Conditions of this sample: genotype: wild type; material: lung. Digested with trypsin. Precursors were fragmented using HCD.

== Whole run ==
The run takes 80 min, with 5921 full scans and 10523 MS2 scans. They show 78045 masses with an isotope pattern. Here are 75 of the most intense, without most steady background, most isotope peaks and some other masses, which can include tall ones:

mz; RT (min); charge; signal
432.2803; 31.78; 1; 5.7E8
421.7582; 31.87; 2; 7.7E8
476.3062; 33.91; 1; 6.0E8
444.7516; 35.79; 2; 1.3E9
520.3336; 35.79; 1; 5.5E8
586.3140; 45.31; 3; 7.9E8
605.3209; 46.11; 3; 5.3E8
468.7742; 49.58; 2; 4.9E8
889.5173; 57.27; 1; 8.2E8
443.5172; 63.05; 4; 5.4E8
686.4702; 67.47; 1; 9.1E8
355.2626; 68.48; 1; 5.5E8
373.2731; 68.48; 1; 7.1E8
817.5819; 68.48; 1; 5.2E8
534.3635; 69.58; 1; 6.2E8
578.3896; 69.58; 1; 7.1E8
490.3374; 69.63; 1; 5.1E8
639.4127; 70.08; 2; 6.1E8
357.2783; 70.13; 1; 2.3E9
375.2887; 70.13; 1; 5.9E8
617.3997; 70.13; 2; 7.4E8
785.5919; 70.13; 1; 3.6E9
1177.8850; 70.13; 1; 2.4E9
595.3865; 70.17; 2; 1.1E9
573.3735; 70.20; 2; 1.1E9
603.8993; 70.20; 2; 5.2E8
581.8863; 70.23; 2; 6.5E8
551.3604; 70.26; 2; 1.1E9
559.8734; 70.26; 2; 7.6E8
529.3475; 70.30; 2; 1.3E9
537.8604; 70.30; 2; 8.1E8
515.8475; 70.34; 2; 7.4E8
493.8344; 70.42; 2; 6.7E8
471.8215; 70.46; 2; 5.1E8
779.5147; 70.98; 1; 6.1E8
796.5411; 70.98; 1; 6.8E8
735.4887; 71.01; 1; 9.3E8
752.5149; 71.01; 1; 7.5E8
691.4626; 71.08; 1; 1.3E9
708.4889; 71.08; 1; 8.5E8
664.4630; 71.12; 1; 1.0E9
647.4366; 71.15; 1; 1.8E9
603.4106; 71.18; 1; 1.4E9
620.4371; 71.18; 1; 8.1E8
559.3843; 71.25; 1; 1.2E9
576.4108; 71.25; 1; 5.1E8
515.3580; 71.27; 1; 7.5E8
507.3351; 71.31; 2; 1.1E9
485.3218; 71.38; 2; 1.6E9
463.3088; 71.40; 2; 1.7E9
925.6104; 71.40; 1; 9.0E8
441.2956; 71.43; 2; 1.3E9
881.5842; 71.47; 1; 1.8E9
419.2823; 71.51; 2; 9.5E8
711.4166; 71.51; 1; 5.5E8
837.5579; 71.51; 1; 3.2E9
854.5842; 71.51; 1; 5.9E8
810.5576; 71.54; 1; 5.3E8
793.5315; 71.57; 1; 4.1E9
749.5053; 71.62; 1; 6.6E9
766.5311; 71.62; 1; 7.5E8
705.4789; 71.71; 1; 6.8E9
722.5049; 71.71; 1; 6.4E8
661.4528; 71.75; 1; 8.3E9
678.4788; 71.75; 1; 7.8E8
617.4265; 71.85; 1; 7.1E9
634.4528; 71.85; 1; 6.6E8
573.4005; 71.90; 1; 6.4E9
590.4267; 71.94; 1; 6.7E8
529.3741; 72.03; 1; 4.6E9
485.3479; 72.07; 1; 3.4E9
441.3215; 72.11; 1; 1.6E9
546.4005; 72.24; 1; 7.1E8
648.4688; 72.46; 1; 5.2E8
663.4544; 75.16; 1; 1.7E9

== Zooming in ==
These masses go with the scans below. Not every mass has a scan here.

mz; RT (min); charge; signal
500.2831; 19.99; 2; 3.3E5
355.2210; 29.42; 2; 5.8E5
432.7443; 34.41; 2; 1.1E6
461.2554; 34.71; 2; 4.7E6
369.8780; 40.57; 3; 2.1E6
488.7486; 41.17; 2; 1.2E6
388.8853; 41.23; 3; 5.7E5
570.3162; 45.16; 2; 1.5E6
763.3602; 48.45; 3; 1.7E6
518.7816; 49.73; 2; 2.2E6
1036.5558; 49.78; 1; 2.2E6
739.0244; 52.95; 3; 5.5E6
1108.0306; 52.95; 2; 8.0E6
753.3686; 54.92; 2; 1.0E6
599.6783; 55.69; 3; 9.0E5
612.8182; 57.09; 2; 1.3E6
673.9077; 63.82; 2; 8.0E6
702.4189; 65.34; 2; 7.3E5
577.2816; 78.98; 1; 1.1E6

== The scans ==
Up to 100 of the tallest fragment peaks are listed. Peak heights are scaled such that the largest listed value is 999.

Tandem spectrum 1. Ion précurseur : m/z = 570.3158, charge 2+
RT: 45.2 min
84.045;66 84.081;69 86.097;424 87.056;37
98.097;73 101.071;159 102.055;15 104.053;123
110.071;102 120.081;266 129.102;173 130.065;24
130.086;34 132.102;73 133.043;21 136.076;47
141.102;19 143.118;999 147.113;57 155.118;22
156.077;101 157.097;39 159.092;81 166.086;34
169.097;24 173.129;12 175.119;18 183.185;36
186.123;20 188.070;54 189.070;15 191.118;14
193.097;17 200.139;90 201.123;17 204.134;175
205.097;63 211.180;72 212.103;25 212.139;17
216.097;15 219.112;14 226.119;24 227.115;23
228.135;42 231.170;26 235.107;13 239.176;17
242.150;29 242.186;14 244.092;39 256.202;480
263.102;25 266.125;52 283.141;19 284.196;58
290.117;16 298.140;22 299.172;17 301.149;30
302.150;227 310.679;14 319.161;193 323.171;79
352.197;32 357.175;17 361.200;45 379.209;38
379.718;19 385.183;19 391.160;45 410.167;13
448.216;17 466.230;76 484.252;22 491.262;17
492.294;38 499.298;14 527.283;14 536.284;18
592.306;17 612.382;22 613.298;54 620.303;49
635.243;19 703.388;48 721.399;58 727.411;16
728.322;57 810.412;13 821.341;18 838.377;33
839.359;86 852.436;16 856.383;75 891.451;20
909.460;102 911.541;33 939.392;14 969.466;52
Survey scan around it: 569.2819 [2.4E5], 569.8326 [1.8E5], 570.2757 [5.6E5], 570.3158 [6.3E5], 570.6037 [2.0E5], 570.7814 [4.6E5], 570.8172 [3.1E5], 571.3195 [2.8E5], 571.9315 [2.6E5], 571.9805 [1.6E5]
Fragment assignments: Imm-Q-17 = 84.045; Imm-L/I = 86.097; Imm-Q = 101.071; Imm-M = 104.053; Imm-H = 110.071; y1 = 132.102; y2 = 231.170; b2 = 266.125; b5^2 = 310.679; b6-18^2 = 352.197; b6^2 = 361.200; b3 = 379.209; b4 = 492.294; b6-18 = 703.388; b6 = 721.399; b7 = 852.436; b8-18 = 891.451; b8 = 909.460
Ranked matches:
1. HQILQTMGVL (fairly high)

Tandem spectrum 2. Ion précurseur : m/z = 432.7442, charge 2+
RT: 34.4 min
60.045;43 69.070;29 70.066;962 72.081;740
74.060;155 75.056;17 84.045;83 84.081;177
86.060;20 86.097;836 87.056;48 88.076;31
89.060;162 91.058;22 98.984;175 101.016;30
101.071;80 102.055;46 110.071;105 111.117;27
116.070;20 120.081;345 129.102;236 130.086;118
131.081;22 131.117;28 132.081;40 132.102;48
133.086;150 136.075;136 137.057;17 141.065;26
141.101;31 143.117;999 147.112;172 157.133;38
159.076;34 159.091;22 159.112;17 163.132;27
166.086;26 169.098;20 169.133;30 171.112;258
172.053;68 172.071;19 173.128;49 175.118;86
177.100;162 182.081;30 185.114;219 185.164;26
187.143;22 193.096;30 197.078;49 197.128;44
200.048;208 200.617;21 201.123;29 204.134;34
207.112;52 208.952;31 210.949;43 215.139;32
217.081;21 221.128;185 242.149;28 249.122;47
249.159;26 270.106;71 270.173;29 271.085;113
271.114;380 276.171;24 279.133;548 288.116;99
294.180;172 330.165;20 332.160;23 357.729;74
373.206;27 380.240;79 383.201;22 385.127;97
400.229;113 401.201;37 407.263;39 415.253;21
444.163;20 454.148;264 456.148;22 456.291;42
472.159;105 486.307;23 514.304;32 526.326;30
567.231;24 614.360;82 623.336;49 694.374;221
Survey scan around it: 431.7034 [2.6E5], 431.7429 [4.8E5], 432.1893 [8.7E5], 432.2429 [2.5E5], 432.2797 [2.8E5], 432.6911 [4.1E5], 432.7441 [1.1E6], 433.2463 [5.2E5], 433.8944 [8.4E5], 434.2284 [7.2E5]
Fragment assignments: Imm-S = 60.045; Imm-V = 72.081; Imm-E-18 = 84.045; Imm-K-17 = 84.081; Imm-L/I = 86.097; Imm-E = 102.055; Imm-F = 120.081; y1-18 = 129.102; y1-17 = 130.086; a2 = 143.117; y1 = 147.112; b2 = 171.112; b3 = 242.149; int. ASE-18 = 270.106; y2-18 = 276.171; int. ASE = 288.116; y2 = 294.180; int. SEI = 330.165; int. ASEI = 401.201; y3 = 407.263; y5 = 623.336; y6 = 694.374
Ranked matches:
1. AVASEIFK (fairly high)

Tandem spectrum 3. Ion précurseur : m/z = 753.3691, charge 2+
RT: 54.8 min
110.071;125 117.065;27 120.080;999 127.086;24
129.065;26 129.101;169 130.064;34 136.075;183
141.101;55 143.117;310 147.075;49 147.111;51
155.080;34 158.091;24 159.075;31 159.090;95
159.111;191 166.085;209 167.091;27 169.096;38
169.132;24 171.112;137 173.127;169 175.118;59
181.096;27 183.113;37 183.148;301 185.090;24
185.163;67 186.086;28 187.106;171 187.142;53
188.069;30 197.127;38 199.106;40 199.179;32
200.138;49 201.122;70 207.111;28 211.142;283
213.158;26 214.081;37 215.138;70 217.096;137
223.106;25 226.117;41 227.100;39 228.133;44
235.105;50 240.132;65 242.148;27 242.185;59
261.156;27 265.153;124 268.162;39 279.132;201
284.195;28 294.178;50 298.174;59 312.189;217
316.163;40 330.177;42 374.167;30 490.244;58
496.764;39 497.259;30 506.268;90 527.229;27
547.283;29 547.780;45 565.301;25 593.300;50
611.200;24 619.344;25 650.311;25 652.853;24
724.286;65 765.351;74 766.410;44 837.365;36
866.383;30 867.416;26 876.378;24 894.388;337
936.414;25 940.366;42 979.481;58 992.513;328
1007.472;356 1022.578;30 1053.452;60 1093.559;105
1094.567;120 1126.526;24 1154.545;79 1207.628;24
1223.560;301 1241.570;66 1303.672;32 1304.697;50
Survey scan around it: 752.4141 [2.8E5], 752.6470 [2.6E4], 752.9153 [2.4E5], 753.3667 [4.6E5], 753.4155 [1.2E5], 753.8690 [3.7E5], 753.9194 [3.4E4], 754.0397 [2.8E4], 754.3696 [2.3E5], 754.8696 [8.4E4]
Fragment assignments: Imm-H = 110.071; Imm-F = 120.080; a2 = 143.117; y1 = 166.085; y1 isotope = 167.091; b2 = 171.112; y2 = 265.153; b3 = 284.195; a6 = 565.301; b6 = 593.300; b8 = 765.351; b9-18 = 876.378; b9 = 894.388; a10 = 979.481; b10 = 1007.472; b11 = 1154.545; b12-18 = 1223.560; b12 = 1241.570
Ranked matches:
1. AVIGDHGDEIFSVF (high)

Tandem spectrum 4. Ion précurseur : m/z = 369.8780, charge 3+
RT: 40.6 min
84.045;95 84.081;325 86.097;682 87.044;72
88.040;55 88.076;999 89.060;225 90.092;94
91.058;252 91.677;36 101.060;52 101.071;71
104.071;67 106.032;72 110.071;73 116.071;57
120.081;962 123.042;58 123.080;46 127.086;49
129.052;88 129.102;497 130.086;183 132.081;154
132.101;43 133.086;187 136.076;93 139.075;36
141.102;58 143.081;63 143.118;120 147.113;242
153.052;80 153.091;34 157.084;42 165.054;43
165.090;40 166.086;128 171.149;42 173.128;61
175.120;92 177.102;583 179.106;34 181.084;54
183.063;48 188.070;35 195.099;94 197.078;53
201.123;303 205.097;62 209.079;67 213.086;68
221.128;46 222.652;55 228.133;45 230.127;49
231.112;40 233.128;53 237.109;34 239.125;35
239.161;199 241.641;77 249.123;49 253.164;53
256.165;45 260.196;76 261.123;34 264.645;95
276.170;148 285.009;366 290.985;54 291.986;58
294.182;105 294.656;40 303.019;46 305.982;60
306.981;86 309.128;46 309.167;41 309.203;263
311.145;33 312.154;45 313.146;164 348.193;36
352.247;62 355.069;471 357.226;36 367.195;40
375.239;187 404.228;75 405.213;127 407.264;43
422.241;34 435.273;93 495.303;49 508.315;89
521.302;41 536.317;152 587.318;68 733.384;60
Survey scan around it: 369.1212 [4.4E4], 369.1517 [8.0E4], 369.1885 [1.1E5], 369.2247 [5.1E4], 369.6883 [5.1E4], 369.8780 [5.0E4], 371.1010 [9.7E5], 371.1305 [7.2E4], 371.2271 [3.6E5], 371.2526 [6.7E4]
Fragment assignments: Imm-Q-17 = 84.045; Imm-K-17 = 84.081; Imm-D = 88.040; Imm-Q = 101.071; Imm-F = 120.081; y1-18 = 129.102; y1-17 = 130.086; y1 = 147.113; b4-17^2 = 228.133; b2 = 276.170; y2 = 294.182; b3-18 = 357.226; y6^2 = 367.195; b3 = 375.239; y3-18 = 404.228; y3-17 = 405.213; y3 = 422.241; y4 = 521.302; b5 = 587.318; y6 = 733.384
Ranked matches:
1. FKVPDVQFK (high)

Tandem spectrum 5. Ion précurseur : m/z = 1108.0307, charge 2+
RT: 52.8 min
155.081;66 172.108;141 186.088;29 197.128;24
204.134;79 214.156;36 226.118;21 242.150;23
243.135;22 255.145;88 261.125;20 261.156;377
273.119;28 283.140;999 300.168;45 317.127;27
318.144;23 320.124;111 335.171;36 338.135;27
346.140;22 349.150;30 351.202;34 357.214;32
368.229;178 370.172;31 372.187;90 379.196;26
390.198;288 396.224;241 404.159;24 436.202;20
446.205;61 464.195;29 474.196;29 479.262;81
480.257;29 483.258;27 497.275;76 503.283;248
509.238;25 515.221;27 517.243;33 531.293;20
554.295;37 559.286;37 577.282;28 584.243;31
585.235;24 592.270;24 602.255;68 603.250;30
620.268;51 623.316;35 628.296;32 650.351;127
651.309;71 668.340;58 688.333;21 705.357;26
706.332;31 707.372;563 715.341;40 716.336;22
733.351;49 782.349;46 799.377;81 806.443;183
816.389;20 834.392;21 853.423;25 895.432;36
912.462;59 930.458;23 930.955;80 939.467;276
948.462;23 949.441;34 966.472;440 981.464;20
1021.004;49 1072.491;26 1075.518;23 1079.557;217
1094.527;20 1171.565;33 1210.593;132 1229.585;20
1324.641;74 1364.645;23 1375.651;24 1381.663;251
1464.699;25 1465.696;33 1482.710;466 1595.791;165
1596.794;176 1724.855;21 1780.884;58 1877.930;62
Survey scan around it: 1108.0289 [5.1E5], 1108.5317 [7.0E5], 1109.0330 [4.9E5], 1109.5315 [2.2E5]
Fragment assignments: int. PG = 155.081; int. GQ = 186.088; y2 = 204.134; int. QI-28 = 214.156; int. QI = 242.150; int. LE = 243.135; int. YP = 261.125; y3 = 261.156; int. TGN = 273.119; int. PGQ = 283.140; int. C[+57.0215]VG = 317.127; int. YPG = 318.144; b3-18 = 320.124; b3 = 338.135; y4-18 = 372.187; y4 = 390.198; int. PGQI = 396.224; int. TGNM = 404.159; int. YPGQ = 446.205; int. C[+57.0215]VGF = 464.195; b5-18 = 474.196; int. PGQIT = 497.275; y5 = 503.283; int. PGQITG = 554.295; a6 = 592.270; b6-18 = 602.255; b6 = 620.268; y6 = 650.351; a7 = 705.357; y7 = 707.372; b7-18 = 715.341; b7 = 733.351; y8 = 806.443; b8-18 = 816.389; b8 = 834.392; y16-18^2 = 853.423; y18-18^2 = 930.458; y18-17^2 = 930.955; y18^2 = 939.467; y9-18 = 948.462; y9-17 = 949.441; y9 = 966.472; y19^2 = 1021.004; y10 = 1079.557; y11 = 1210.593; y12 = 1324.641; y13-17 = 1364.645; y13 = 1381.663; y14-18 = 1464.699; y14-18 isotope = 1465.696; y14 = 1482.710; y15 = 1595.791; y15 isotope = 1596.794; y17 = 1780.884; y18 = 1877.930
Ranked matches:
1. SSYPGQITGNMIC[+57.0215]VGFLEGGK (high)

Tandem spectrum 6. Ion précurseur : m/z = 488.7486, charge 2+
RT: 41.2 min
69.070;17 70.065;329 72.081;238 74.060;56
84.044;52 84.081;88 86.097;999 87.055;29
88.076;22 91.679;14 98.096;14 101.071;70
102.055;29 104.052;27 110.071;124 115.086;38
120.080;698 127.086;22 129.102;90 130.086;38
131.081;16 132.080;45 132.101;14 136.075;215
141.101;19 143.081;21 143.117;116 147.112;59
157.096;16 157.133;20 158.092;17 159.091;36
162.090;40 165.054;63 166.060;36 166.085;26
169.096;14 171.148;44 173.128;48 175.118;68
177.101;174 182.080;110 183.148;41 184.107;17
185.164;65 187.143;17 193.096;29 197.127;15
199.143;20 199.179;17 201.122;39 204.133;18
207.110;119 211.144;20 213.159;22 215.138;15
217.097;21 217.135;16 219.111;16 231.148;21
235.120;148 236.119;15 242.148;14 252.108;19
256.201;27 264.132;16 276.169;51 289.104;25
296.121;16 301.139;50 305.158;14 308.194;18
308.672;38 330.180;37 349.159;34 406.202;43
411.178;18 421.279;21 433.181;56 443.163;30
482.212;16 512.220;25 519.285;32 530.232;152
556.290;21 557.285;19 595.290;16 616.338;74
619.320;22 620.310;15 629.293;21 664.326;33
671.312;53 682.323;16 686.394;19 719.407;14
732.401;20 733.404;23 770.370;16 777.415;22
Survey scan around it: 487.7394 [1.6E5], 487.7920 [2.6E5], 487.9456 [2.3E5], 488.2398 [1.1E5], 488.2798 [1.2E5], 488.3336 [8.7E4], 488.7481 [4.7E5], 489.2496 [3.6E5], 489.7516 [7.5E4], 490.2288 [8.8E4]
Fragment assignments: Imm-P = 70.065; Imm-V = 72.081; Imm-L/I = 86.097; Imm-N = 87.055; Imm-H = 110.071; Imm-F = 120.080; Imm-Y = 136.075; int. SL-28 = 173.128; y1 = 182.080; int. LV-28 = 185.164; int. VP = 197.127; int. SL = 201.122; a2 = 207.110; int. LV = 213.159; b2-18 = 217.097; int. PH = 235.120; int. HN = 252.108; y2 = 296.121; b3-18 = 330.180; int. PHN = 349.159; y7-18^2 = 406.202; y3 = 433.181; y4-18 = 512.220; y4 = 530.232
Ranked matches:
1. FSLVPHNY (medium)

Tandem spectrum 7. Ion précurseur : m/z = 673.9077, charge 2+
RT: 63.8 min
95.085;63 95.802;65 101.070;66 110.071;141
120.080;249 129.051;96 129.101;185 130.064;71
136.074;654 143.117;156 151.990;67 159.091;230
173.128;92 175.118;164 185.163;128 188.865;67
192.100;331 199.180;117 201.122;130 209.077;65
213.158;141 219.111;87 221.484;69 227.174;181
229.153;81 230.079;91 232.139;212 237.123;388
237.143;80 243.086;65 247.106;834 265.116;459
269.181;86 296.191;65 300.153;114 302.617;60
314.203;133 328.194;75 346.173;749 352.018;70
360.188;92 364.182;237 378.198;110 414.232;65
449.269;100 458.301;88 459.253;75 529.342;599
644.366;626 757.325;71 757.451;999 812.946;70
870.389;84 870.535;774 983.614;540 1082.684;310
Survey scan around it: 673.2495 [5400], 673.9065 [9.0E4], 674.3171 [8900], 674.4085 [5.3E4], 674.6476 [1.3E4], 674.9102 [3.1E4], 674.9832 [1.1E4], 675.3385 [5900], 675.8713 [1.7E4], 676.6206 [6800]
Fragment assignments: Imm-Y = 136.074; int. TV-28 = 173.128; y1 = 175.118; int. VL-28 = 185.163; int. LL-28 = 199.180; int. TV = 201.122; int. VL = 213.158; int. LL = 227.174; y2 = 232.139; a2 = 237.123; b2-18 = 247.106; b2 = 265.116; int. LDA = 300.153; int. TVL = 314.203; y3-17 = 328.194; b3-18 = 346.173; b3 = 364.182; y4 = 458.301; b4-18 = 459.253; y5 = 529.342; y6 = 644.366; y7 = 757.451; y8 = 870.535; y9 = 983.614; y10 = 1082.684
Ranked matches:
1. YTVLLLDALLGR (high)

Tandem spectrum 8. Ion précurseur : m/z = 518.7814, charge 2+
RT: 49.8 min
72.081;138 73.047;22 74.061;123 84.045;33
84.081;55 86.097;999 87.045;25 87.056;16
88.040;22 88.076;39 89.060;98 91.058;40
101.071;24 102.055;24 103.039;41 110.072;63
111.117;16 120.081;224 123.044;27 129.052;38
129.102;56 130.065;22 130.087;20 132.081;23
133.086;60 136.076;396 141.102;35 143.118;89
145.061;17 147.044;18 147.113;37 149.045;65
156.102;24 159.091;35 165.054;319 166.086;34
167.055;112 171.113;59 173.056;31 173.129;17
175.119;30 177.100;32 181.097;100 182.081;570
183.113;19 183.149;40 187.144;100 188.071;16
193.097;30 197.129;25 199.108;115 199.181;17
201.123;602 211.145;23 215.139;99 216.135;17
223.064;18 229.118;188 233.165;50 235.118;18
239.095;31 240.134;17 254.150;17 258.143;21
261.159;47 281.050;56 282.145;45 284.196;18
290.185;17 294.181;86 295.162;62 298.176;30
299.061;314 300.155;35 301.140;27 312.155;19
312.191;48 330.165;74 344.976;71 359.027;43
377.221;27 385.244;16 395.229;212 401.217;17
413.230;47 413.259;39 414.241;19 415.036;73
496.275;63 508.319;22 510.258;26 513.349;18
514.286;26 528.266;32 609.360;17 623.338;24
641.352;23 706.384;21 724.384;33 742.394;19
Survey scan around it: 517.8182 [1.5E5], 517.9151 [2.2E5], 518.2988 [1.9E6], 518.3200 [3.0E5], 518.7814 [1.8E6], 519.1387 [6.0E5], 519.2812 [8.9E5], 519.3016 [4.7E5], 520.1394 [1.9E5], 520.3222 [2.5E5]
Fragment assignments: Imm-T = 74.061; Imm-L/I = 86.097; a1 = 88.040; Imm-Y = 136.076; int. TP-28 = 171.113; int. TP-18 = 181.097; y1 = 182.081; int. IT-28 = 187.144; int. IT-18 = 197.129; int. TP = 199.108; a2 = 201.123; int. IT = 215.139; b2 = 229.118; int. TPT-18 = 282.145; int. ITP-18 = 294.181; y2 = 295.162; int. TPT = 300.155; b3-18 = 312.155; int. ITP = 312.191; b3 = 330.165; b5 = 528.266; b6-18 = 623.338; b6 = 641.352; b7-18 = 724.384; b7 = 742.394
Ranked matches:
1. DITPTLTLY (high)

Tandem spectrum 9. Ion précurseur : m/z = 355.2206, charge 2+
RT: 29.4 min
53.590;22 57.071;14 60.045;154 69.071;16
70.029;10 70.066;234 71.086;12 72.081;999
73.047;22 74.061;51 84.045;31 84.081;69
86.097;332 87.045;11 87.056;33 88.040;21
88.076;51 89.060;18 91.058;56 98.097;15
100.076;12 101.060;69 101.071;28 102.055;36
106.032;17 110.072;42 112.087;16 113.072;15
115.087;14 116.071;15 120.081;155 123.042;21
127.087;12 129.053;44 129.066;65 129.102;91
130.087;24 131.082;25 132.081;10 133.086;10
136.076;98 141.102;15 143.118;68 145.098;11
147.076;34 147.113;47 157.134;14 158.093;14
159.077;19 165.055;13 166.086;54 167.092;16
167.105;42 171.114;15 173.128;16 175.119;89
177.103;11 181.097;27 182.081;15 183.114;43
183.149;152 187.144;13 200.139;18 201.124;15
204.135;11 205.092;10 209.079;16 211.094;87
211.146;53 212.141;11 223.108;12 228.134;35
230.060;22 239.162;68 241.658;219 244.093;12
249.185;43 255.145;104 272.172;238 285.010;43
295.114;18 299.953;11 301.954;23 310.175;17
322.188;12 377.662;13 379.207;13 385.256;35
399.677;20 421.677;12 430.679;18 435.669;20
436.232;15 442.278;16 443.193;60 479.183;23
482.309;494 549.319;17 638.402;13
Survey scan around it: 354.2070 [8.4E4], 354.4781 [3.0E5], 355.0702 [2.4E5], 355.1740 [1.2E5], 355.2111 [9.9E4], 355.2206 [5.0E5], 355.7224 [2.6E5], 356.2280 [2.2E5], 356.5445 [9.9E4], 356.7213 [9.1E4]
Fragment assignments: Imm-P = 70.066; Imm-V = 72.081; Imm-L/I = 86.097; a2 = 101.071; Imm-R-17 = 112.087; b2 = 129.066; y1-17 = 158.093; y1 = 175.119; int. PI-28 = 183.149; a3 = 200.139; int. PI = 211.146; b3 = 228.134; y4^2 = 241.658; y2-17 = 255.145; y2 = 272.172; y3 = 385.256; y4 = 482.309; y6 = 638.402
Ranked matches:
1. AGVPIPR (high)

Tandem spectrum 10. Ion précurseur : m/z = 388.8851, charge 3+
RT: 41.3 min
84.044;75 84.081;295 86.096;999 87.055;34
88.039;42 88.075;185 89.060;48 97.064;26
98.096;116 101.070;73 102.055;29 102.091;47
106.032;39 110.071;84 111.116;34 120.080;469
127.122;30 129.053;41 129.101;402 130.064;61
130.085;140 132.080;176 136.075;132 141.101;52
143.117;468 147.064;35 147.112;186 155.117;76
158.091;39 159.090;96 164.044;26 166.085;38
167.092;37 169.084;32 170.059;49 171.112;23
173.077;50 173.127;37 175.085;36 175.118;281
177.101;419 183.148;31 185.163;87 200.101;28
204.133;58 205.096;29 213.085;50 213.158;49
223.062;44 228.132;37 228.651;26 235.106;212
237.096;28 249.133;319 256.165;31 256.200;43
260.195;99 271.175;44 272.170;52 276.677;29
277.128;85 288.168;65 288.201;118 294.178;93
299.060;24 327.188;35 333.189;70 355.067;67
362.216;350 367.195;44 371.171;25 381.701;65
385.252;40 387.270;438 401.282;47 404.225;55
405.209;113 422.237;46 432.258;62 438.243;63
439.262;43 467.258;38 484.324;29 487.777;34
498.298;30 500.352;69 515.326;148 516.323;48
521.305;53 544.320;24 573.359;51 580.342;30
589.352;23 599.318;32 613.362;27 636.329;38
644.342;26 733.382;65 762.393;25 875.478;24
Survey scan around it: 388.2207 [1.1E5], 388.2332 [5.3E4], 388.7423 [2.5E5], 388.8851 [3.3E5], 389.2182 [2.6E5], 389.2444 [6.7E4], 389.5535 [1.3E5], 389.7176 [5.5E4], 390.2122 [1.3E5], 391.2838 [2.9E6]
Against scan 4, this peptide measures about 57.02 Da heavier. Shared peaks include scan 4's y1, y2, y3, y4, y6 and y6^2. Moved by the same mass: scan 4's b2 to 333.189, b3 to 432.258.
Fragment assignments: Imm-Q-17 = 84.044; Imm-K-17 = 84.081; Imm-D = 88.039; Imm-Q = 101.070; Imm-F = 120.080; y1-18 = 129.101; y1-17 = 130.085; y1 = 147.112; b2-18^2 = 158.091; a1 = 177.101; b1 = 205.096; y2 = 294.178; b2 = 333.189; y6^2 = 367.195; y3-18 = 404.225; y3-17 = 405.209; y3 = 422.237; b3 = 432.258; y4 = 521.305; y5 = 636.329; y6 = 733.382
Ranked matches:
1. [+57.0215]-FKVPDVQFK (medium)

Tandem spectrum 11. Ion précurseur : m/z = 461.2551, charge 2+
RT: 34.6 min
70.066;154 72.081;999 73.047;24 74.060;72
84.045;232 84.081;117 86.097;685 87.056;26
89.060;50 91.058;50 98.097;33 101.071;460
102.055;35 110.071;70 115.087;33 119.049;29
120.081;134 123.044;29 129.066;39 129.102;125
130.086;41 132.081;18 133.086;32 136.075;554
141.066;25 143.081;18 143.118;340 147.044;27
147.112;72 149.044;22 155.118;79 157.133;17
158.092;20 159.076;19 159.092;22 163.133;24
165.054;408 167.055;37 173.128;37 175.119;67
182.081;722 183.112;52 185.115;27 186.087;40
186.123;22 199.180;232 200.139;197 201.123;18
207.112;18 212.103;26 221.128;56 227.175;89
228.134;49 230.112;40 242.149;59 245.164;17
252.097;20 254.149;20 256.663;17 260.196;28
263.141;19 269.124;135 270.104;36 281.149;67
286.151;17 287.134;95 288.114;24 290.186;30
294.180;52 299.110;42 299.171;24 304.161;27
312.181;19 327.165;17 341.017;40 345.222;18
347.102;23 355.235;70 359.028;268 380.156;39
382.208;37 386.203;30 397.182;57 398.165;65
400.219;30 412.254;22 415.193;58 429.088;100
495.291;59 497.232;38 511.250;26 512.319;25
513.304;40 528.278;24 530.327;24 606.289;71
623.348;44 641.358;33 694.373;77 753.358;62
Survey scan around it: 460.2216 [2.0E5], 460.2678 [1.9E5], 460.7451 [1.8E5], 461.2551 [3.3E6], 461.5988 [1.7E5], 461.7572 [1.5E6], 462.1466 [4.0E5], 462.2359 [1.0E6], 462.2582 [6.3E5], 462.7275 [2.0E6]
Against scan 2, this peptide measures about 57.02 Da heavier. The peaks in common include that scan's y1, y2 and y6. Moved by the same mass: scan 2's b2 to 228.134, b3 to 299.171.
Fragment assignments: Imm-V = 72.081; Imm-E-18 = 84.045; Imm-K-17 = 84.081; Imm-L/I = 86.097; a1 = 101.071; Imm-E = 102.055; Imm-F = 120.081; b1 = 129.066; y1-18 = 129.102; y1-17 = 130.086; y1 = 147.112; a2 = 200.139; b2 = 228.134; y2 = 294.180; b3 = 299.171; b4 = 386.203; b5-18 = 497.232; y6 = 694.373
Ranked matches:
1. [+57.0215]-AVASEIFK (low)

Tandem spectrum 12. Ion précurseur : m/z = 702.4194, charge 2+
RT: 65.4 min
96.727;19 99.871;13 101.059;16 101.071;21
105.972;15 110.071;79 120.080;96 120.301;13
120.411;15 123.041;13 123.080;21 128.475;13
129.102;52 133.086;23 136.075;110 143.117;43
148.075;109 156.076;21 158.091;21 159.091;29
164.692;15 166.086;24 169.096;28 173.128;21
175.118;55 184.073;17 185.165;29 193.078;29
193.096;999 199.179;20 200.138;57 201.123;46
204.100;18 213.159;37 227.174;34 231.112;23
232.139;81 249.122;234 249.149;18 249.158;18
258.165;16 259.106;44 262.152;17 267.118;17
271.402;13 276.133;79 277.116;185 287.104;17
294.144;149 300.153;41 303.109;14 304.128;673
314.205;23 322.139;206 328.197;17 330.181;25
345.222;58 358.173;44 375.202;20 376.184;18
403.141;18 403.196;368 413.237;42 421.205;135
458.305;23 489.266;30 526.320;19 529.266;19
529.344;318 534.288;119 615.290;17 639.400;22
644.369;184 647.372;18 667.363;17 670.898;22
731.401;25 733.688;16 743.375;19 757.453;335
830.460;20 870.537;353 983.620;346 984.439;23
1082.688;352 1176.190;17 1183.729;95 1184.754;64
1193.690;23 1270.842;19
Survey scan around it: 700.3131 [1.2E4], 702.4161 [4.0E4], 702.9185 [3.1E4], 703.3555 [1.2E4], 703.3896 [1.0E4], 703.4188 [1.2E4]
Relative to scan 7, the neutral mass is about 57.02 Da heavier. Recurring here: that scan's y2, y4, y5, y6, y7, y8, y9 and y10. Shifted by that mass: that scan's b2 to 322.139, b3 to 421.205.
Fragment assignments: Imm-Y = 136.075; y1-17 = 158.091; int. TV-28 = 173.128; y1 = 175.118; int. VL-28 = 185.165; a1 = 193.096; int. LL-28 = 199.179; int. TV = 201.123; int. VL = 213.159; int. LL = 227.174; y2 = 232.139; a2 = 294.144; int. LDA = 300.153; b2-18 = 304.128; int. TVL = 314.205; b2 = 322.139; y3-17 = 328.197; y3 = 345.222; b3-18 = 403.196; int. LLDA = 413.237; b3 = 421.205; y4 = 458.305; y5 = 529.344; b4 = 534.288; y6 = 644.369; b5 = 647.372; y7 = 757.453; y8 = 870.537; y9 = 983.620; y10 = 1082.688; y11 = 1183.729
Ranked matches:
1. [+57.0215]-YTVLLLDALLGR (fairly high)

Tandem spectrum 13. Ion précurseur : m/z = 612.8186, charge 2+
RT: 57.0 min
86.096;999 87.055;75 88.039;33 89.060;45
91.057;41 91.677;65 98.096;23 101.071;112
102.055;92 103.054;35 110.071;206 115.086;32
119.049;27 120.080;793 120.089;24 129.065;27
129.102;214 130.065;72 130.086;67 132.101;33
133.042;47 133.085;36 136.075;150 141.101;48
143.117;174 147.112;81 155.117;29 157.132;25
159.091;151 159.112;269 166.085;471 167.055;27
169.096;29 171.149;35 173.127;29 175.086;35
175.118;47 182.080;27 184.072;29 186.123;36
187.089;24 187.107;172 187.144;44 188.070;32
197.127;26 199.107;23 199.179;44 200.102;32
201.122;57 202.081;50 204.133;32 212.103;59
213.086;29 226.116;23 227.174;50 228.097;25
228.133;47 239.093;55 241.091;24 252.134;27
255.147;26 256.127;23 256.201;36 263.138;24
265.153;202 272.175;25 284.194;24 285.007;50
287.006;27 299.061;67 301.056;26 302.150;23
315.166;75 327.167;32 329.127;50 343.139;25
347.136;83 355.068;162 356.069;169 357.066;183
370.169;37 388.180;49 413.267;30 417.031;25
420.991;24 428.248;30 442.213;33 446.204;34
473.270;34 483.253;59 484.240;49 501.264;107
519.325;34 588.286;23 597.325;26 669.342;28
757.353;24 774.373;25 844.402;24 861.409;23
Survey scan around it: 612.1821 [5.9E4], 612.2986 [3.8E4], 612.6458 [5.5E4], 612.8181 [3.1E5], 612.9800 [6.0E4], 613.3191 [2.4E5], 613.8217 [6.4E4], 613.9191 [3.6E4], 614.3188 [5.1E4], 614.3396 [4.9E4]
Fragment assignments: Imm-L/I = 86.096; Imm-N = 87.055; Imm-F = 120.080; Imm-C(cam) = 133.042; a2 = 159.112; y1 = 166.085; b2-18 = 169.096; int. SN-18 = 184.072; b2 = 187.107; int. II-28 = 199.179; int. SN = 202.081; int. II = 227.174; int. NI = 228.133; b3-18 = 256.127; y2 = 265.153; int. SNI = 315.166; int. C[+57.0215]SV-18 = 329.127; int. C[+57.0215]SV = 347.136; b4-18 = 370.169; b4 = 388.180; int. SNII = 428.248; int. C[+57.0215]SVV = 446.204; a5 = 473.270; b5-18 = 483.253; b5-17 = 484.240; b5 = 501.264; b6-17 = 597.325; b7-17 = 757.353; b7 = 774.373; b8 = 861.409
Ranked matches:
1. SVSNIIC[+57.0215]SVVF (high)

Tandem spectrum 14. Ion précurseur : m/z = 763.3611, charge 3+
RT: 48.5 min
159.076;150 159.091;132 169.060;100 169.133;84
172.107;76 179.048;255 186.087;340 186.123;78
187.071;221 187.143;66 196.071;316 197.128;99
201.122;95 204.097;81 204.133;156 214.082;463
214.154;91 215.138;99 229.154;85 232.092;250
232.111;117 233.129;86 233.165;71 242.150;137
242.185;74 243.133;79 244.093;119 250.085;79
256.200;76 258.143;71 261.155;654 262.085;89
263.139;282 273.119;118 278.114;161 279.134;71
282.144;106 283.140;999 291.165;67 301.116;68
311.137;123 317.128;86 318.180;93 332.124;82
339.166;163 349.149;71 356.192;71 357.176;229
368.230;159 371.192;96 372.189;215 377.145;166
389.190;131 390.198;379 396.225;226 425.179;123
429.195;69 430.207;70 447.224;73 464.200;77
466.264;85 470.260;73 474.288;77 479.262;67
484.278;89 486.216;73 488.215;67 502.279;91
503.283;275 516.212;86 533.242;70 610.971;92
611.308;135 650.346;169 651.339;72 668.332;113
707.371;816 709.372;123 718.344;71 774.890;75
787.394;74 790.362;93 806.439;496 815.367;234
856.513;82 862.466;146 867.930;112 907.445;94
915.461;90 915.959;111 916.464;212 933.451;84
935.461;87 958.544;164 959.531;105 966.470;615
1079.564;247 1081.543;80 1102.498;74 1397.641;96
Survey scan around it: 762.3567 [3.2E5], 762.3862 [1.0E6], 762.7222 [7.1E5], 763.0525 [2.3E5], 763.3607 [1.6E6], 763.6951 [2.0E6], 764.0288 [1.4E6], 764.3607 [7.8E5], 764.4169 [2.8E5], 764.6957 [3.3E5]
Fragment assignments: y2-18 = 186.123; a2 = 204.097; y2 = 204.133; b2-18 = 214.082; b2 = 232.092; int. EGG = 244.093; y3 = 261.155; int. TGN = 273.119; int. PGQ = 283.140; int. C[+57.0215]VG = 317.128; int. GFL = 318.180; int. LEGG = 357.176; y4-18 = 372.189; b3-18 = 377.145; y4 = 390.198; int. PGQI = 396.225; int. GFLE = 447.224; y5 = 503.283; y6 = 650.346; y7 = 707.371; b7 = 790.362; y8 = 806.439; y9 = 966.470; y10 = 1079.564; y13 = 1397.641
Ranked matches:
1. [+57.0215]-SSYPGQITGNM[+15.9949]IC[+57.0215]VGFLEGGK (low)
2. [+57.0215]-SSYP[+15.9949]GQITGNMIC[+57.0215]VGFLEGGK (very low)

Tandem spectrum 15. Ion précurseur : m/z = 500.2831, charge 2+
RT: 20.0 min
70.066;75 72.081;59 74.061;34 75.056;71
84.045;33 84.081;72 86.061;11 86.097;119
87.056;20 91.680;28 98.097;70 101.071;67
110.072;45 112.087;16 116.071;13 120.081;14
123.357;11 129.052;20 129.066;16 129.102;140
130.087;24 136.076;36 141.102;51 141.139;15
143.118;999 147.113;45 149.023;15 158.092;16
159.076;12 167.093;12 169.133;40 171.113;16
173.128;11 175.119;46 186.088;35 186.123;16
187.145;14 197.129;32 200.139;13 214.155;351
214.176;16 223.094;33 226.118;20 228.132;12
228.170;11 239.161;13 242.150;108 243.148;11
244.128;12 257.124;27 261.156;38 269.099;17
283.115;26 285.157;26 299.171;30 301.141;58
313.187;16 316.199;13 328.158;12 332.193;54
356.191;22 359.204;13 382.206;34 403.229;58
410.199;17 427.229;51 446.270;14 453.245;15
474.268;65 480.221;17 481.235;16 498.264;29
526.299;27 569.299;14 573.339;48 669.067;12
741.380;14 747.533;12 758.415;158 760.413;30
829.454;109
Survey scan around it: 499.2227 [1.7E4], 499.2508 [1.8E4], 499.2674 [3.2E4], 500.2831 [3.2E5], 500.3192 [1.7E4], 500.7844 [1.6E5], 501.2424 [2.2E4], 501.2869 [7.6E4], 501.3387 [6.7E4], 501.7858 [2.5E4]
Fragment assignments: Imm-V = 72.081; Imm-Q-17 = 84.045; Imm-K-17 = 84.081; Imm-L/I = 86.097; Imm-N = 87.056; Imm-Q = 101.071; int. AG = 129.066; y1-18 = 129.102; y1-17 = 130.087; a1 = 143.118; y1 = 147.113; int. GQ-28 = 158.092; b1 = 171.113; int. GQ = 186.088; a2 = 214.155; b2 = 242.150; y2-17 = 244.128; int. AGQ = 257.124; y2 = 261.156; int. GQV = 285.157; b3 = 299.171; int. VAAA = 313.187; y3 = 332.193; int. AGQV = 356.191; y4 = 403.229; b4-17 = 410.199; b4 = 427.229; y5 = 474.268; b5 = 526.299; y6 = 573.339; y8 = 758.415; y9 = 829.454
Ranked matches:
1. [+57.0215]-IAGQVAAANK (fairly high)

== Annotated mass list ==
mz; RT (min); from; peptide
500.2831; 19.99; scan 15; [+57.0215]-IAGQVAAANK
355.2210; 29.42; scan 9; AGVPIPR
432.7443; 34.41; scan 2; AVASEIFK
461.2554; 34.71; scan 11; [+57.0215]-AVASEIFK (uncertain)
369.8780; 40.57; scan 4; FKVPDVQFK
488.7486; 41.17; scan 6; FSLVPHNY (uncertain)
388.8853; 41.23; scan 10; [+57.0215]-FKVPDVQFK (uncertain)
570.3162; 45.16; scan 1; HQILQTMGVL
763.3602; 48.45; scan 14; [+57.0215]-SSYPGQITGNM[+15.9949]IC[+57.0215]VGFLEGGK (only a guess)
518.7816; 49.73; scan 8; DITPTLTLY
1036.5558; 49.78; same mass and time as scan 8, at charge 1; DITPTLTLY
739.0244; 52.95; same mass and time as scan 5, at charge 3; SSYPGQITGNMIC[+57.0215]VGFLEGGK
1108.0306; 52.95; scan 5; SSYPGQITGNMIC[+57.0215]VGFLEGGK
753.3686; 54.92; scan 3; AVIGDHGDEIFSVF
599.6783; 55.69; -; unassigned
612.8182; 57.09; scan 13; SVSNIIC[+57.0215]SVVF
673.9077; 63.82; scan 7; YTVLLLDALLGR
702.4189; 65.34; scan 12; [+57.0215]-YTVLLLDALLGR
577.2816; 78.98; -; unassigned